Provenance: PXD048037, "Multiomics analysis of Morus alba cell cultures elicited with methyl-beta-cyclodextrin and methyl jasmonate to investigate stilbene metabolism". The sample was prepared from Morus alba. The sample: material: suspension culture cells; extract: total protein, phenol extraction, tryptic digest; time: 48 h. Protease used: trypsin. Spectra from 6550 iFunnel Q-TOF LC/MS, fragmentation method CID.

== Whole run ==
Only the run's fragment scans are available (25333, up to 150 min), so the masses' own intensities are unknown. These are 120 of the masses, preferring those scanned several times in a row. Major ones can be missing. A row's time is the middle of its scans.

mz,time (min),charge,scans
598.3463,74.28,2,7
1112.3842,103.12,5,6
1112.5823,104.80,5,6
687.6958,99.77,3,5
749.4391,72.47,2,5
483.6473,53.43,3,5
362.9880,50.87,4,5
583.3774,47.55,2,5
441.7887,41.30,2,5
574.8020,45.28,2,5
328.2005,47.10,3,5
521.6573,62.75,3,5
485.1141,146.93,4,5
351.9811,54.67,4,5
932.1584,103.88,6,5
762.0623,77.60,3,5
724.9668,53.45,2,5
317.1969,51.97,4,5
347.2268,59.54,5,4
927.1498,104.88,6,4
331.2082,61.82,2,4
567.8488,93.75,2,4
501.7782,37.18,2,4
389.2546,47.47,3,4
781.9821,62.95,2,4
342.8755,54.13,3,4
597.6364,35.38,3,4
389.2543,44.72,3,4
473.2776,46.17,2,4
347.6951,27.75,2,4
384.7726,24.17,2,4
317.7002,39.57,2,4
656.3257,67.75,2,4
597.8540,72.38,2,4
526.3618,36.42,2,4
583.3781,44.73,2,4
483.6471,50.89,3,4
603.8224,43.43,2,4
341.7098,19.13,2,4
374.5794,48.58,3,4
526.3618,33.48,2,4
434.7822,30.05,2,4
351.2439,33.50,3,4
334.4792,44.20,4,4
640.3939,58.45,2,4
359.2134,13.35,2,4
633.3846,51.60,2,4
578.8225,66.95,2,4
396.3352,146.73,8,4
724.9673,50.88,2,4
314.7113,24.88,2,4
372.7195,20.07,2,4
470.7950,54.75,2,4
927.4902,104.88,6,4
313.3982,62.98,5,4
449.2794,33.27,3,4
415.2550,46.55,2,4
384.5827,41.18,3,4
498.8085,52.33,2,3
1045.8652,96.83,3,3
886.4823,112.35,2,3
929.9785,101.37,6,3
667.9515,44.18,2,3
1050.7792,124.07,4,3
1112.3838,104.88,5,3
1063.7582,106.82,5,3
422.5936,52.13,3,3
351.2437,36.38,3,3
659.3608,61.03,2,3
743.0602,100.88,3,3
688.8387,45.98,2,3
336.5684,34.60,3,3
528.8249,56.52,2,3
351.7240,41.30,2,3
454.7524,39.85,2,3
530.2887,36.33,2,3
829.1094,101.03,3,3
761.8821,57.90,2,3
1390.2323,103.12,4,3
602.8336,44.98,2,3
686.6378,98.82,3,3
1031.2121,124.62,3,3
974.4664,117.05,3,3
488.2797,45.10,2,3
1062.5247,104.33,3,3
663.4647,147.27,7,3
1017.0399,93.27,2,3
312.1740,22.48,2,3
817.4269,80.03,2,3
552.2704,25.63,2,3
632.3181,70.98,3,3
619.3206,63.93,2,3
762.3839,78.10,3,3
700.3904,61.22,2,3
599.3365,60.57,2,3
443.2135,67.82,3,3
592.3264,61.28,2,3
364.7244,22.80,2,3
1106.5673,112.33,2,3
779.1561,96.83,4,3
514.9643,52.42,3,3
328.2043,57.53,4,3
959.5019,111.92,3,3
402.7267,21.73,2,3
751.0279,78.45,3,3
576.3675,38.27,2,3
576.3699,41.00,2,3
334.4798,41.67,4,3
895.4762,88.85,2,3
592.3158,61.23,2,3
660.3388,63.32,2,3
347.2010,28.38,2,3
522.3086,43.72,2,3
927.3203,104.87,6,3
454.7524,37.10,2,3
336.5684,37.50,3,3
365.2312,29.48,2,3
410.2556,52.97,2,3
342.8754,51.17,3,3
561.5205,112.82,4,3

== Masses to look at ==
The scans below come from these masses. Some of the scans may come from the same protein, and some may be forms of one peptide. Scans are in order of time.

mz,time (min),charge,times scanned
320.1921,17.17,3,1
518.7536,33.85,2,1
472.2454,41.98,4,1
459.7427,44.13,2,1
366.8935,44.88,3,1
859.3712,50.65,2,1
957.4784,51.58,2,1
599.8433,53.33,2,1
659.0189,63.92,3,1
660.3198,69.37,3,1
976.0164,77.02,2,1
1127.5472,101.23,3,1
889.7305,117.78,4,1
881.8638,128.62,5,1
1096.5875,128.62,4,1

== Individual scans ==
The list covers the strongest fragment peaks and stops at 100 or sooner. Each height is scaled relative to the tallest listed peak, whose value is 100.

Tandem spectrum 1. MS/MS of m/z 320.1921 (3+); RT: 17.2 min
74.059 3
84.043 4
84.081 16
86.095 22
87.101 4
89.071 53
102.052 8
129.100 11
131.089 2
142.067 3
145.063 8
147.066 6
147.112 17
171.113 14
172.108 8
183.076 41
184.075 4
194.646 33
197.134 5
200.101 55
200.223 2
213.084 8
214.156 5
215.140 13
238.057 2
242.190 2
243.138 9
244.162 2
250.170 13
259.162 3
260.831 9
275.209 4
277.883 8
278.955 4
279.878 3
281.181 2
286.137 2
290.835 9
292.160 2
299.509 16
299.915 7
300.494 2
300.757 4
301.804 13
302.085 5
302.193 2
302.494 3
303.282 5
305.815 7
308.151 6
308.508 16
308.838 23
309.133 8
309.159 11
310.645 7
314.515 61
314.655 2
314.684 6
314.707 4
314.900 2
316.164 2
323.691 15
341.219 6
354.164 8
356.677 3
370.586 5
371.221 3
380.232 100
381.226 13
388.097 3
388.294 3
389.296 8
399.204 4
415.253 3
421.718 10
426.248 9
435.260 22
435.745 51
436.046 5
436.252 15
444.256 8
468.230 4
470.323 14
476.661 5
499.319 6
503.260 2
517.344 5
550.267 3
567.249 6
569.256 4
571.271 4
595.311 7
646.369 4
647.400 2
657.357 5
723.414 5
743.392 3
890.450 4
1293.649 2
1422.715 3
Interpreted peaks:
mz,ion
147.112,y1 +K
74.059,y1^2
275.209,y2 +K
388.294,y3 +L
194.646,y3^2
517.344,y4 +E
646.369,y5 +E
323.691,y5^2
380.232,y6^2 +L
444.256,y7^2 +Q
200.101,b2 +AQ
571.271,b5 +LEE
129.100,y1-H2O
499.319,y4-H2O
250.170,y4-H2O^2
314.684,y5-H2O^2
371.221,y6-H2O^2
435.260,y7-H2O^2
435.745,y7-NH3^2
183.076,b2-NH3
172.108,a2
314.515,parent-NH3^3
84.043,immonium E-H2O
84.081,immonium K-NH3
86.095,immonium L/I
Sequences that fit:
#1 AQLEELKK	99%

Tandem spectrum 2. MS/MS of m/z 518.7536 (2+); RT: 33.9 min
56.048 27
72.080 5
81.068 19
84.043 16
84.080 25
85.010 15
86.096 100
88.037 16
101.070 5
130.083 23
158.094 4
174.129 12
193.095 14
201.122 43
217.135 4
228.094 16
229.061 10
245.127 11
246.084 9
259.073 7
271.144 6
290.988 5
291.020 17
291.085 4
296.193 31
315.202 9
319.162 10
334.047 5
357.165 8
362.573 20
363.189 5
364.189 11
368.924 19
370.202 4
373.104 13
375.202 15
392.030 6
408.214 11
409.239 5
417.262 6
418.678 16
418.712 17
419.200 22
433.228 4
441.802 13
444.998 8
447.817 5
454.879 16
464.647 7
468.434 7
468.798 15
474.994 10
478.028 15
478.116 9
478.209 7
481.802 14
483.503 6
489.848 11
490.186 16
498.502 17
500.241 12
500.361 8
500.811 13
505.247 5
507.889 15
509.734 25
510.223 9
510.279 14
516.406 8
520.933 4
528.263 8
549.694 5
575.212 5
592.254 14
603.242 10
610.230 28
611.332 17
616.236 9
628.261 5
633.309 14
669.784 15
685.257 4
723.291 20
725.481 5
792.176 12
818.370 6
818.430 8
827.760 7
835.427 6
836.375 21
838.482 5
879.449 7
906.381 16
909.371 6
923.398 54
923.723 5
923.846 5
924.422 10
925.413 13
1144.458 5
Interpreted peaks:
mz,ion
363.189,y3 +TDK
478.209,y4 +D
592.254,y5 +N
723.291,y6 +M
836.375,y7 +L
923.398,y8 +S
201.122,b2 +LS
130.083,y1-NH3
818.370,y7-H2O
906.381,y8-NH3
296.193,b3-H2O
509.734,parent-H2O^2
84.080,immonium K-NH3
86.096,immonium L/I
88.037,immonium D
Sequences that fit:
#1 LSLMNDTDK	99%

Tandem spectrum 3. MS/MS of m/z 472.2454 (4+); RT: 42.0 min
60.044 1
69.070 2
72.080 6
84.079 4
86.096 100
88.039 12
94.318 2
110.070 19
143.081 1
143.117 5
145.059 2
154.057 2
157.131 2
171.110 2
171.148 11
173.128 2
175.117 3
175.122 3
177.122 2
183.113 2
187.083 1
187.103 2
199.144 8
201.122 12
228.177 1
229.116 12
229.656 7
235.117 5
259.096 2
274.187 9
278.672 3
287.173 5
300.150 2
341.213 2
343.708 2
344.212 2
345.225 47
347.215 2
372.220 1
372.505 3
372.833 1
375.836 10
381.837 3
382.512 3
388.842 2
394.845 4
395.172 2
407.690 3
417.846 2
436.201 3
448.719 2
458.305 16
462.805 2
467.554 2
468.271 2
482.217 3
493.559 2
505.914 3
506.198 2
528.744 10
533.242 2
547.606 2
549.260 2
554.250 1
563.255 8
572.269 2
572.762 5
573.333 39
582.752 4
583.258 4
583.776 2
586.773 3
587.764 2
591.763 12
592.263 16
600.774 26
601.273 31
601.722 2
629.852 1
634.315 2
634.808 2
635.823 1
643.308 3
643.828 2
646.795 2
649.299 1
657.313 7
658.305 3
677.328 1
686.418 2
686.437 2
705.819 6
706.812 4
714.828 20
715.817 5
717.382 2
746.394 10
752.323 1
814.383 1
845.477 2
Interpreted peaks:
mz,ion
175.117,y1 +R
274.187,y2 +V
345.225,y3 +A
458.305,y4 +I
229.656,y4^2
573.333,y5 +D
287.173,y5^2
686.418,y6 +L
343.708,y6^2
372.220,y7^2 +G
235.117,b2 +HP
677.328,b6
814.383,b7 +H
407.690,b7^2
436.201,b8^2 +G
528.744,b10^2 +AN
572.269,b11^2 +S
381.837,b11^3
600.774,b12^2 +G
657.313,b13^2 +L
714.828,b14^2 +D
563.255,b11-H2O^2
591.763,b12-H2O^2
592.263,b12-NH3^2
705.819,b14-H2O^2
145.059,SG internal
201.122,LD-CO internal
229.116,LD internal
60.044,immonium S
72.080,immonium V
86.096,immonium L/I
88.039,immonium D
110.070,immonium H
601.273,b12^2 13C
Sequences that fit:
#1 HPEELAHGANSGLDIAVR	99%

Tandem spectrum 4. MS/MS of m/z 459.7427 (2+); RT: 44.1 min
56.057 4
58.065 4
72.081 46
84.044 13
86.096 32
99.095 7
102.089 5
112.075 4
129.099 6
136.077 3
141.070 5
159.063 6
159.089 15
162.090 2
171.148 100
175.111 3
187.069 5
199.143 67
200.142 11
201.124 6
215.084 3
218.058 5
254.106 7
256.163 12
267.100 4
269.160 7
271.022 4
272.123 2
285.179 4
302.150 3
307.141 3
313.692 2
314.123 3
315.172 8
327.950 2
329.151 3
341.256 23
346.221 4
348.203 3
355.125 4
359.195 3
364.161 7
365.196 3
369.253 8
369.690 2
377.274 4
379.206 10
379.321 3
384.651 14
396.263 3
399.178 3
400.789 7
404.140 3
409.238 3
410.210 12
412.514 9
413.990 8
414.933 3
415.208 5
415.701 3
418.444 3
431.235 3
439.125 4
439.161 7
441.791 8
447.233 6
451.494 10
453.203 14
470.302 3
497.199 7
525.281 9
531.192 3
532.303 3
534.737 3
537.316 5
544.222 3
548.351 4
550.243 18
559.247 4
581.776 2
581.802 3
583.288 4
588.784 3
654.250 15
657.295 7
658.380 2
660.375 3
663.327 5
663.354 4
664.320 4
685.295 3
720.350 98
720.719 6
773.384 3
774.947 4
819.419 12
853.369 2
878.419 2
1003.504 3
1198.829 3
Interpreted peaks:
mz,ion
307.141,y2 +C(cam)K
364.161,y3 +G
550.243,y4 +W
663.327,y5 +I
720.350,y6 +G
819.419,y7 +V
410.210,y7^2
199.143,b2 +VV
256.163,b3 +G
369.253,b4 +I
537.316,b5-H2O
171.148,a2
341.256,a4
218.058,GC(cam) internal
404.140,WGC(cam) internal
72.081,immonium V
86.096,immonium L/I
159.089,immonium W
Sequences that fit:
#1 VVGIWGC(cam)K	90%

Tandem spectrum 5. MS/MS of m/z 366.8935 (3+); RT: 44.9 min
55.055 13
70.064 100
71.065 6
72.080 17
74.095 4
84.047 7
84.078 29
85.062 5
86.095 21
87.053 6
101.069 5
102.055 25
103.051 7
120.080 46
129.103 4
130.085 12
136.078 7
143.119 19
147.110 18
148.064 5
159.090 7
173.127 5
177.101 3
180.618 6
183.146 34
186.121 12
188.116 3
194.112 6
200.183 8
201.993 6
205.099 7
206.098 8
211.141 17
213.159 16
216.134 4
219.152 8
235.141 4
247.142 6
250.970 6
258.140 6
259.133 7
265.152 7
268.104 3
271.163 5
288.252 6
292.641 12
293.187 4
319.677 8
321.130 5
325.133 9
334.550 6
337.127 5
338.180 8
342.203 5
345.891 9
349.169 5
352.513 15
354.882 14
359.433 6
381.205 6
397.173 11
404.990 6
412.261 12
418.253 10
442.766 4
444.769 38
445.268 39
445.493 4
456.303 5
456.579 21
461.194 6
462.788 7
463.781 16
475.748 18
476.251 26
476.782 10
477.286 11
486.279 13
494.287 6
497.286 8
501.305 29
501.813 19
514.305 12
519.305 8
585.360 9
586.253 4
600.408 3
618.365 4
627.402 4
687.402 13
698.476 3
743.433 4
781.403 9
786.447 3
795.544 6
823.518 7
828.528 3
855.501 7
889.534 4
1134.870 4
Interpreted peaks:
mz,ion
147.110,y1 +K
188.116,y3^2 +VE
585.360,y5 +PL
293.187,y5^2
444.769,y7^2 +FR
501.305,y8^2 +I
211.141,b2 +PI
514.305,b4 +FR
823.518,b7 +PLV
412.261,b7^2
476.782,b8^2 +E
129.103,y1-H2O
130.085,y1-NH3
258.140,y2-H2O
259.133,y2-NH3
497.286,b4-NH3
183.146,a2
342.203,LVE internal
70.064,immonium P
72.080,immonium V
86.095,immonium L/I
102.055,immonium E
120.080,immonium F
445.268,y7^2 13C
477.286,b8^2 13C
Sequences that fit:
#1 PIFRPLVEK	95%

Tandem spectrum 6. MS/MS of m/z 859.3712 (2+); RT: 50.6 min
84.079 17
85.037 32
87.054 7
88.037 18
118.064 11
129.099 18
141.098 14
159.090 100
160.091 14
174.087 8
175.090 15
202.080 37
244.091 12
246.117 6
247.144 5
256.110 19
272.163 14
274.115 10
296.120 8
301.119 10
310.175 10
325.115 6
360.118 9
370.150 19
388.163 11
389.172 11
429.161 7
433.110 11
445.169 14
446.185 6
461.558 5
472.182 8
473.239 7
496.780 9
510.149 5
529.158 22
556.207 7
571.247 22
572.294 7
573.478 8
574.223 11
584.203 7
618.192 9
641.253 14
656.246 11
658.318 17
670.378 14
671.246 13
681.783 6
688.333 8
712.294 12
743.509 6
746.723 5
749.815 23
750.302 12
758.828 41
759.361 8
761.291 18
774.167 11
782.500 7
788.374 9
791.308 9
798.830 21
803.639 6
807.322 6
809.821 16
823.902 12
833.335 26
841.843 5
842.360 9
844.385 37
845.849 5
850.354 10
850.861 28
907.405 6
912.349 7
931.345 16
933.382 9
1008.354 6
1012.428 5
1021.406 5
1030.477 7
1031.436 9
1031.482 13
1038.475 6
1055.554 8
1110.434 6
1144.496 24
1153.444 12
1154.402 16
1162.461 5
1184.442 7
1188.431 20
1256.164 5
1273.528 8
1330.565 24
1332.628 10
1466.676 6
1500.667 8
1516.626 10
Interpreted peaks:
mz,ion
310.175,y2 +YK
473.239,y3 +Y
658.318,y5 +QG
844.385,y7 +GE
1030.477,y8 +W
1144.496,y9 +N
1273.528,y10 +E
1330.565,y11 +G
1516.626,y12 +W
758.828,y12^2
202.080,b2 +NS
388.163,b3 +W
574.223,b5 +GE
749.815,y12-H2O^2
750.302,y12-NH3^2
370.150,b3-H2O
556.207,b5-H2O
671.246,b6-NH3
87.054,a1
174.087,a2
850.354,parent-H2O^2
850.861,parent-NH3^2
159.090,immonium W
160.091,immonium W 13C
Sequences that fit:
#1 NSWGENWGEQGYYK	99%

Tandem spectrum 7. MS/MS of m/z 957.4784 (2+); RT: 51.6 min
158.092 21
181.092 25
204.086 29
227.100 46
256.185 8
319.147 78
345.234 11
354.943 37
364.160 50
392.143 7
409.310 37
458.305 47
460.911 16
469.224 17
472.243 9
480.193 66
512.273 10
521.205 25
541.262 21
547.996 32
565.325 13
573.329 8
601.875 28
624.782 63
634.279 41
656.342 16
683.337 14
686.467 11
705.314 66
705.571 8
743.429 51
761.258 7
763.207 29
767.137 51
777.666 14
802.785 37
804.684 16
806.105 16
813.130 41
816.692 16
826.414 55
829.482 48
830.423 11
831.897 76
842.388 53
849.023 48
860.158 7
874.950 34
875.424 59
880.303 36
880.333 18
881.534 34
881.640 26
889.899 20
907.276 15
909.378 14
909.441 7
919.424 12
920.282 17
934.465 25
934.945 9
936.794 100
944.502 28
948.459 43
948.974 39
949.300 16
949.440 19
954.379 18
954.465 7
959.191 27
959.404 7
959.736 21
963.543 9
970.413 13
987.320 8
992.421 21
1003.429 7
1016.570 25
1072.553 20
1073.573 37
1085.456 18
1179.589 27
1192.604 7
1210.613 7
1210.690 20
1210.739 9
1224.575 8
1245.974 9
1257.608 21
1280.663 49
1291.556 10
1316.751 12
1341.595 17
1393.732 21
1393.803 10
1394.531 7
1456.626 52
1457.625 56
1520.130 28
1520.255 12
Against scan 3, this peptide measures about 27.99 Da heavier. The peaks in common include scan 3's y4 and y5. Moved by the same mass: scan 3's b6 to 705.314, b7 to 842.388.
Interpreted peaks:
mz,ion
458.305,y4
573.329,y5 +D
743.429,y7 +GL
944.502,y9 +NS
1072.553,y11 +GA
1280.663,y13 +AH
1393.732,y14 +L
826.414,y16^2 +EE
874.950,y17^2 +P
521.205,b4
634.279,b5 +L
705.314,b6 +A
842.388,b7 +H
970.413,b9 +GA
1341.595,b13
1456.626,b14 +D
158.092,y1-NH3
1192.604,y12-NH3
364.160,a3
948.459,parent-H2O^2
948.974,parent-NH3^2
469.224,PEEL internal
1457.625,b14 13C
Sequences that fit:
#1 (fo)-HPEELAHGANSGLDIAVR	85%
#2 something else	15%

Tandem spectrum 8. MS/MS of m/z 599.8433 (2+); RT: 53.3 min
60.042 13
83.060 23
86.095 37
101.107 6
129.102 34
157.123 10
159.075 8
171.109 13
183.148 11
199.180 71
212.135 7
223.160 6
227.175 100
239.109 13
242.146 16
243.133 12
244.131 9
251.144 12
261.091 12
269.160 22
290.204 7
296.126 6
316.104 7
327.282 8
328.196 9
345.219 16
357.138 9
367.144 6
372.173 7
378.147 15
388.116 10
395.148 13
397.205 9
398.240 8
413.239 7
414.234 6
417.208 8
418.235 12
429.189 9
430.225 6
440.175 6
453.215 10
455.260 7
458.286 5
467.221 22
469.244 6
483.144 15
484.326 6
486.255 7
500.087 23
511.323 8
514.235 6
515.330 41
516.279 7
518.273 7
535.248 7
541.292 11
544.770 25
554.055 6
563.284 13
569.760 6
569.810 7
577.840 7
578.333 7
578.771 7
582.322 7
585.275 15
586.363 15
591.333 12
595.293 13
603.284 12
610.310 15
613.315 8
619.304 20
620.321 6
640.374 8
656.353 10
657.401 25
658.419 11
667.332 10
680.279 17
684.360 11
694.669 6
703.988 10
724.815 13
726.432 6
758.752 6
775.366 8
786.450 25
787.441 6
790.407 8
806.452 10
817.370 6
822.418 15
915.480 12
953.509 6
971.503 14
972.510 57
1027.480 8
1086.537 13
Interpreted peaks:
mz,ion
345.219,y3 +VAR
515.330,y5 +GL
586.363,y6 +A
657.401,y7 +A
786.450,y8 +E
915.480,y9 +E
972.510,y10 +G
227.175,b2 +LL
413.239,b4 +GE
613.315,b6 +EA
684.360,b7 +A
328.196,y3-NH3
640.374,y7-NH3
199.180,a2
591.333,parent-NH3^2
86.095,immonium L/I
Sequences that fit:
#1 LLGEEAAGLVAR	99%

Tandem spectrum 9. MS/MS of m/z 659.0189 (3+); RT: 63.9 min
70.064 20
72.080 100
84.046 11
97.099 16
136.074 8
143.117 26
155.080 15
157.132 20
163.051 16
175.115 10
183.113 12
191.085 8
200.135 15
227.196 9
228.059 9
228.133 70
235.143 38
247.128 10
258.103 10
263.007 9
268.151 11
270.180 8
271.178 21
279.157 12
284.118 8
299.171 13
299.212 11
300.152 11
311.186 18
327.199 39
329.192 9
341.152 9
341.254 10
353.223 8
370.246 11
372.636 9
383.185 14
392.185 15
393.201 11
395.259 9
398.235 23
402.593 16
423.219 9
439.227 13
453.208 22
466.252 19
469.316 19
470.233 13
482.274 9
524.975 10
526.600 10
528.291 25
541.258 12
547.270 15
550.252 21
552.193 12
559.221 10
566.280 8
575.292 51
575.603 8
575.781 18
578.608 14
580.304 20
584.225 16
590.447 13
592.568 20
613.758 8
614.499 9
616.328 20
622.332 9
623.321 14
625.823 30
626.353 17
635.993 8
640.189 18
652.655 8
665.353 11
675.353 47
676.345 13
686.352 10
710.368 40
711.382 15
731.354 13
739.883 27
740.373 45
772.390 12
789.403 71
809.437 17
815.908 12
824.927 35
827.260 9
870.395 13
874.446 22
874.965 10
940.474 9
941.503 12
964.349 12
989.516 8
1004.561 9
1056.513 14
Interpreted peaks:
mz,ion
329.192,y3 +PGR
466.252,y4 +H
710.368,y6 +PF
809.437,y7 +V
575.292,y11^2
625.823,y12^2 +T
675.353,y13^2 +V
739.883,y14^2 +E
789.403,y15^2 +V
824.927,y16^2 +A
874.446,y17^2 +V
616.328,y18^3 +V
228.133,b3 +AGV
327.199,b4 +V
398.235,b5 +A
626.353,b7 +VE
566.280,y11-H2O^2
731.354,y14-NH3^2
815.908,y16-H2O^2
370.246,a5
270.180,VVA internal
300.152,AVE internal
423.219,PEVP internal
70.064,immonium P
72.080,immonium V
Sequences that fit:
#1 AGVVAVEVTGGPEVPFHPGR	99%

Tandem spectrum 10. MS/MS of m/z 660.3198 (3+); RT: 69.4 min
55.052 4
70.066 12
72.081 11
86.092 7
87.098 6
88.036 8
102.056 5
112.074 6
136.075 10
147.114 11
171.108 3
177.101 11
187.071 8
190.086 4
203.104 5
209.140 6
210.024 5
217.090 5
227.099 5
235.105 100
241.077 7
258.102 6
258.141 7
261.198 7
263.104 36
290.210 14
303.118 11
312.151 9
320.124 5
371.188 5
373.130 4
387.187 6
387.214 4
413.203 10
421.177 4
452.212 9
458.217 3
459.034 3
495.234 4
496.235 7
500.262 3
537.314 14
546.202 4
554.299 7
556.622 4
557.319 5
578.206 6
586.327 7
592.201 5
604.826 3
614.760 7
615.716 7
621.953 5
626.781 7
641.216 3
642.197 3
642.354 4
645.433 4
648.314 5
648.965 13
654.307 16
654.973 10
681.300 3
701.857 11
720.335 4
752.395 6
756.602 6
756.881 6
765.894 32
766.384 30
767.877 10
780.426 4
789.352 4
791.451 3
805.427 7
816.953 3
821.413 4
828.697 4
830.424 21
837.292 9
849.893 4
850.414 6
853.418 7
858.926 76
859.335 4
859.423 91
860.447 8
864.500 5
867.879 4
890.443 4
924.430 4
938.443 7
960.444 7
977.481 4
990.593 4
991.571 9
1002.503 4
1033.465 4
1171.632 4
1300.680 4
Interpreted peaks:
mz,ion
147.114,y1 +K
864.500,y7
1171.632,y10 +GLH
586.327,y10^2
1300.680,y11 +E
765.894,y13^2 +ET
830.424,y14^2 +E
858.926,y15^2 +G
263.104,b2 +DF
320.124,b3 +G
578.206,b5 +EE
756.881,y13-H2O^2
821.413,y14-H2O^2
850.414,y15-NH3^2
235.105,a2
654.307,parent-H2O^3
72.081,immonium V
102.056,immonium E
136.075,immonium Y
859.423,y15^2 13C
Sequences that fit:
#1 DFGEETEGLHVVQEYVK	98%

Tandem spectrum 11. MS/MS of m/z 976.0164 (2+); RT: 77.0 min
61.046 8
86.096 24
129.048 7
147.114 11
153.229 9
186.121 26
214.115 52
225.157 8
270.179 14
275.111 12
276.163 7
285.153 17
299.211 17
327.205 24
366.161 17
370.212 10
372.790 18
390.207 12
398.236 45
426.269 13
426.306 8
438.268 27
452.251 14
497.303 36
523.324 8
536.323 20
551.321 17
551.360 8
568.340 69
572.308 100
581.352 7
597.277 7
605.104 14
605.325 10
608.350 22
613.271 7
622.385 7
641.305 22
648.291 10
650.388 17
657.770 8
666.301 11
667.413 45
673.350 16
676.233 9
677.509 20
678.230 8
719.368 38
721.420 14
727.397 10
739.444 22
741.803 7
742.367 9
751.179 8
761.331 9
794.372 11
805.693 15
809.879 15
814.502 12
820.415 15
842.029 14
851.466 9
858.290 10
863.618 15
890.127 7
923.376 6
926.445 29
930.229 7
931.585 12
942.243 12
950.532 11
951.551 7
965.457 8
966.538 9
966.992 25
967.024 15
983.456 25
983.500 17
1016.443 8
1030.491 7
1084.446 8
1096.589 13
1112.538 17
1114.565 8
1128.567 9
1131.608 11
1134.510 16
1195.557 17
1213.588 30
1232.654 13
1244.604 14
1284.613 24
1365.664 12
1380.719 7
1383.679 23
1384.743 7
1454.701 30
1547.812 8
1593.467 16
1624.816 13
Interpreted peaks:
mz,ion
147.114,y1 +K
572.308,y5
719.368,y6 +F
820.415,y7 +T
983.500,y8 +Y
1112.538,y9 +E
1213.588,y10 +T
1284.613,y11 +A
1383.679,y12 +V
1454.701,y13 +A
1624.816,y15 +AV
214.115,b2 +NV
327.205,b3 +L
398.236,b4 +A
497.303,b5 +V
568.340,b6 +A
667.413,b7 +V
1131.608,b11
1232.654,b12 +T
965.457,y8-H2O
1195.557,y10-H2O
1365.664,y12-H2O
551.321,b6-NH3
650.388,b7-NH3
721.420,b8-NH3
950.532,b10-H2O
1114.565,b11-NH3
186.121,a2
299.211,a3
966.992,parent-H2O^2
270.179,VAV internal
86.096,immonium L/I
Sequences that fit:
#1 NVLAVAVATEYTFPQAEK	99%

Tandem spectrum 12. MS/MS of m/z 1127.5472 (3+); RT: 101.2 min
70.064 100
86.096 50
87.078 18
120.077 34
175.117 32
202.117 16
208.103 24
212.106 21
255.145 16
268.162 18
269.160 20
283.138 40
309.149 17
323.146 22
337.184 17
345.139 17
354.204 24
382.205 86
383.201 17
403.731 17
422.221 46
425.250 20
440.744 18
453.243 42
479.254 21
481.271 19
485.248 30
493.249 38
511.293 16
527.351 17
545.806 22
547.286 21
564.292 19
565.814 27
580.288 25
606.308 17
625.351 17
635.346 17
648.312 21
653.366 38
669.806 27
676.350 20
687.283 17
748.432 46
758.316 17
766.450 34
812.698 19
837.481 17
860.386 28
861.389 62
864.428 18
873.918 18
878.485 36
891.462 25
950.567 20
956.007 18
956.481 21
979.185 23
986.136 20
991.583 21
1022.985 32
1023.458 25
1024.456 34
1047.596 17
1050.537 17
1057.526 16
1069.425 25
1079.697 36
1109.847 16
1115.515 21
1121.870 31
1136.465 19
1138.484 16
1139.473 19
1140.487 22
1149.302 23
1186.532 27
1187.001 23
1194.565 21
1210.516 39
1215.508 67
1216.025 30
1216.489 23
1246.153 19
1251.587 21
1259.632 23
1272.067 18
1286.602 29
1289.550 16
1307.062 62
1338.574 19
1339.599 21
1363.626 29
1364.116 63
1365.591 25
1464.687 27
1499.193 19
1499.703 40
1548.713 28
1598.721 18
Interpreted peaks:
mz,ion
175.117,y1 +R
485.248,y3 +YF
648.312,y4 +Y
860.386,y6 +PD
1023.458,y7 +Y
1138.484,y8 +D
1365.591,y10 +QV
212.106,b3 +GGP
70.064,immonium P
86.096,immonium L/I
861.389,y6 13C
1024.456,y7 13C
Sequences that fit:
#1 GGPGVASILAIGTANPDNFFNQVDYPDYYFR as its M+2 isotope	55%
#2 something else	45%

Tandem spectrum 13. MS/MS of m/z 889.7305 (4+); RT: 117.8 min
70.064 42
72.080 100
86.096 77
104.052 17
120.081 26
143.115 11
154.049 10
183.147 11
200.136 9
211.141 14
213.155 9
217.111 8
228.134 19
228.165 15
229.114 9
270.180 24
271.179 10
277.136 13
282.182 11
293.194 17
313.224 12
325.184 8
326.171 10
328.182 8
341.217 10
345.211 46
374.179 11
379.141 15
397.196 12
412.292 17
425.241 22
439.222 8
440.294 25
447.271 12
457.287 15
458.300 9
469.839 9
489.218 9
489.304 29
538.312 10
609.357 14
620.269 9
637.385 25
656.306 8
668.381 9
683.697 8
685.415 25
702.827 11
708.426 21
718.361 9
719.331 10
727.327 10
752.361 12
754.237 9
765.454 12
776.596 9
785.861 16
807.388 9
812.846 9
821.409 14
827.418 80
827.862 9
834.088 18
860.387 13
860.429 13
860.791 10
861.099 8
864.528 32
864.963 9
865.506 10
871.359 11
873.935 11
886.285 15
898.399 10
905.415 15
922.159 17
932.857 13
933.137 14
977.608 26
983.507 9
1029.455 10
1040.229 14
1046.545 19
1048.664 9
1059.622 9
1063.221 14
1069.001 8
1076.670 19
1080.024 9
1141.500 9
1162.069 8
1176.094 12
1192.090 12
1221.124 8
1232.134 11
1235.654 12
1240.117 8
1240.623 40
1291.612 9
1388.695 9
Interpreted peaks:
mz,ion
345.211,y3 +PTK
458.300,y4 +I
685.415,y6 +LN
1059.622,y9 +FQV
1192.090,y22^2
1240.623,y23^2 +P
864.963,y33^4
270.180,b3 +VGL
440.294,b5 +VA
765.454,b8 +PID
864.528,b9 +V
977.608,b10 +I
1076.670,b11 +V
328.182,y3-NH3
1232.134,y23-NH3^2
412.292,a5
282.182,API internal
325.184,NIP internal
326.171,PID internal
341.217,QVL internal
425.241,PIDV internal
70.064,immonium P
72.080,immonium V
86.096,immonium L/I
120.081,immonium F
Sequences that fit:
#1 VGLVAPIDVIVPPGNTGLDPSQTSFFQVLNIPTK with a sodium ion in place of a proton (+21.982 Da) (unlocalised)	40%
#2 something else	60%

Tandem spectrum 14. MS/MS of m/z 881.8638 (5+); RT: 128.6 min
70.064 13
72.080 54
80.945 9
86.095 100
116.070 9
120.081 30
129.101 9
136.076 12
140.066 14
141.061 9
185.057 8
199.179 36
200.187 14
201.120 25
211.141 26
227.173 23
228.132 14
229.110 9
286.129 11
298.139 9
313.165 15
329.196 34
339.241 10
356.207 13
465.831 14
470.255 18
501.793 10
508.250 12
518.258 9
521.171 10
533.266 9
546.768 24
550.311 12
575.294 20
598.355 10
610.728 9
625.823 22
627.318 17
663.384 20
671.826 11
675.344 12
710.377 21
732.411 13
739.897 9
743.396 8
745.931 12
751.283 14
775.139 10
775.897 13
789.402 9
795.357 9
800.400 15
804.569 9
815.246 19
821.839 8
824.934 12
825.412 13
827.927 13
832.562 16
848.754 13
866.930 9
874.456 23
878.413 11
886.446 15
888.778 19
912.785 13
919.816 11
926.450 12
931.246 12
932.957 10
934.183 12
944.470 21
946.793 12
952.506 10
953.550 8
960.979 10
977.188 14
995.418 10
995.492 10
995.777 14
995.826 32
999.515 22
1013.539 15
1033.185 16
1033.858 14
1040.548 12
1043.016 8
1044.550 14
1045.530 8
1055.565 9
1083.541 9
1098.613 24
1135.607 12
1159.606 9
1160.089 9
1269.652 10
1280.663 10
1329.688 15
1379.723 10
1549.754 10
Interpreted peaks:
mz,ion
329.196,y3 +PGR
710.377,y6 +PFH
575.294,y11^2
625.823,y12^2 +T
675.344,y13^2 +V
789.402,y15^2 +VE
824.934,y16^2 +A
874.456,y17^2 +V
952.506,y19^2 +GV
1044.550,y21^2 +LA
995.492,y28^3
1033.185,y29^3 +I
1280.663,y35^3
227.173,b2 +LL
1098.613,b9
1159.606,b19^2
1329.688,b23^2
745.931,b13-H2O^2
199.179,a2
228.132,AGV internal
339.241,PIK internal
70.064,immonium P
72.080,immonium V
86.095,immonium L/I
120.081,immonium F
136.076,immonium Y
995.826,y28^3 13C
Sequences that fit:
#1 LLEPIKEQFPIISYADFYQLAGVVAVEVTGGPEVPFHPGR and a sodium ion in place of a proton (+21.982 Da), position not fixed by the fragments	40%
#2 something else	60%

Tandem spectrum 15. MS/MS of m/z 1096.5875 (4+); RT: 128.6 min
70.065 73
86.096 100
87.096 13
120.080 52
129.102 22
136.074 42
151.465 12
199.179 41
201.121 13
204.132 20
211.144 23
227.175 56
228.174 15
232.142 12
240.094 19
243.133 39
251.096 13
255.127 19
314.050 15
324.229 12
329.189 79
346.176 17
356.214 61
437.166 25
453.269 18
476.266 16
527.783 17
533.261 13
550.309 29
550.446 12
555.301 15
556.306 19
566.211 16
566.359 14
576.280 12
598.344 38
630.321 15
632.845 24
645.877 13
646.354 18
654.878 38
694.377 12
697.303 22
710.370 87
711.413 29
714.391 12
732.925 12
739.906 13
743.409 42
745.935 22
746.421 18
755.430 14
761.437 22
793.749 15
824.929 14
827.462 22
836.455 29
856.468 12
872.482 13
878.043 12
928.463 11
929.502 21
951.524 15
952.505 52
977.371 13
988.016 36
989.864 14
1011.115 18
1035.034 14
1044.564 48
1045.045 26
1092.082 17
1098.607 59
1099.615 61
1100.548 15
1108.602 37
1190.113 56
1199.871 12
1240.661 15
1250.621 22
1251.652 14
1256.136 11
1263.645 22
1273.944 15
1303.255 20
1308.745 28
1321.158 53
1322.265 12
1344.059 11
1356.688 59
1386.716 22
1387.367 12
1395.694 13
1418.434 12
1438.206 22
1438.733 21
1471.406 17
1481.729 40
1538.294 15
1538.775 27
Compared with scan 9, the neutral mass is about 2408.29 Da heavier. Shared peaks include that scan's y3, y6 and y16^2.
Interpreted peaks:
mz,ion
232.142,y2 +GR
329.189,y3 +P
710.370,y6 +PFH
1250.621,y12
824.929,y16^2
952.505,y19^2 +GVV
988.016,y20^2 +A
1044.564,y21^2 +L
1108.602,y22^2 +Q
1190.113,y23^2 +Y
793.749,y23^3
1263.645,y24^2 +F
1321.158,y25^2 +D
1356.688,y26^2 +A
1438.206,y27^2 +Y
1481.729,y28^2 +S
1538.294,y29^2 +I
227.175,b2 +LL
356.214,b3 +E
453.269,b4 +P
566.359,b5 +I
1098.607,b9
598.344,b10^2 +P
1308.745,b11 +I
654.878,b11^2
711.413,b12^2 +I
836.455,b14^2 +SY
929.502,b16^2 +AD
1240.661,b21^2
645.877,b11-H2O^2
646.354,b11-NH3^2
745.935,b13-H2O^2
746.421,b13-NH3^2
827.462,b14-H2O^2
199.179,a2
1092.082,parent-H2O^4
201.121,IS internal
211.144,PI internal
243.133,LE internal
324.229,PII internal
437.166,SYAD internal
743.409,PIKEQF internal
70.065,immonium P
86.096,immonium L/I
120.080,immonium F
136.074,immonium Y
1099.615,b9 13C
Sequences that fit:
#1 LLEPIKEQFPIISYADFYQLAGVVAVEVTGGPEVPFHPGR	99%

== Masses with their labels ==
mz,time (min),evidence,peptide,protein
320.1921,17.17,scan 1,AQLEELKK,ATP synthase 24 kDa subunit (W9QC63)
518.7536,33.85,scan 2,LSLMNDTDK,Chaperone protein (W9R4N2)
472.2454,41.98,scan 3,HPEELAHGANSGLDIAVR,APX
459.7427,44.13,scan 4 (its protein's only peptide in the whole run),VVGIWGC(cam)K,60S ribosomal protein L37a (W9SDH6) (rests on one peptide)
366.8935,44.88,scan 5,PIFRPLVEK,APX
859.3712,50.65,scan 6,NSWGENWGEQGYYK,Cysteine proteinase 15A (W9S1N3)
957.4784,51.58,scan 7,(fo)-HPEELAHGANSGLDIAVR,APX
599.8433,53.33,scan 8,LLGEEAAGLVAR,Heat shock 70 kDa protein 17 (W9SM97)
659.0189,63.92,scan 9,AGVVAVEVTGGPEVPFHPGR,APX
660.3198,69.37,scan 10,DFGEETEGLHVVQEYVK,40S ribosomal protein S12 (W9RC98)
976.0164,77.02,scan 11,NVLAVAVATEYTFPQAEK,60S acidic ribosomal protein P0 (W9R644)
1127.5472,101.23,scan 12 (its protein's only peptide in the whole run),GGPGVASILAIGTANPDNFFNQVDYPDYYFR as its M+2 isotope (uncertain),"Chalcone synthase (A0A088S7K6), if the peptide is right (rests on one peptide)"
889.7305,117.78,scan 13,"VGLVAPIDVIVPPGNTGLDPSQTSFFQVLNIPTK plus a sodium ion in place of a proton (+21.982 Da), site not determined (only a guess)","60S acidic ribosomal protein P0 (W9R644), if the peptide is right"
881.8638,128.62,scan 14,LLEPIKEQFPIISYADFYQLAGVVAVEVTGGPEVPFHPGR with a sodium ion in place of a proton (+21.982 Da) (unlocalised) (only a guess),"APX, if the peptide is right"
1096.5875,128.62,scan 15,LLEPIKEQFPIISYADFYQLAGVVAVEVTGGPEVPFHPGR,APX

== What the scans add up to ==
- Scans 3, 5, 7, 9 and 15: 4 peptides of L-ascorbate peroxidase (APX, A0A2P1EDR3, Morus alba). These scans cover residues 62-119 and 214-222 of its 249 residues. Scan 14 may belong here too.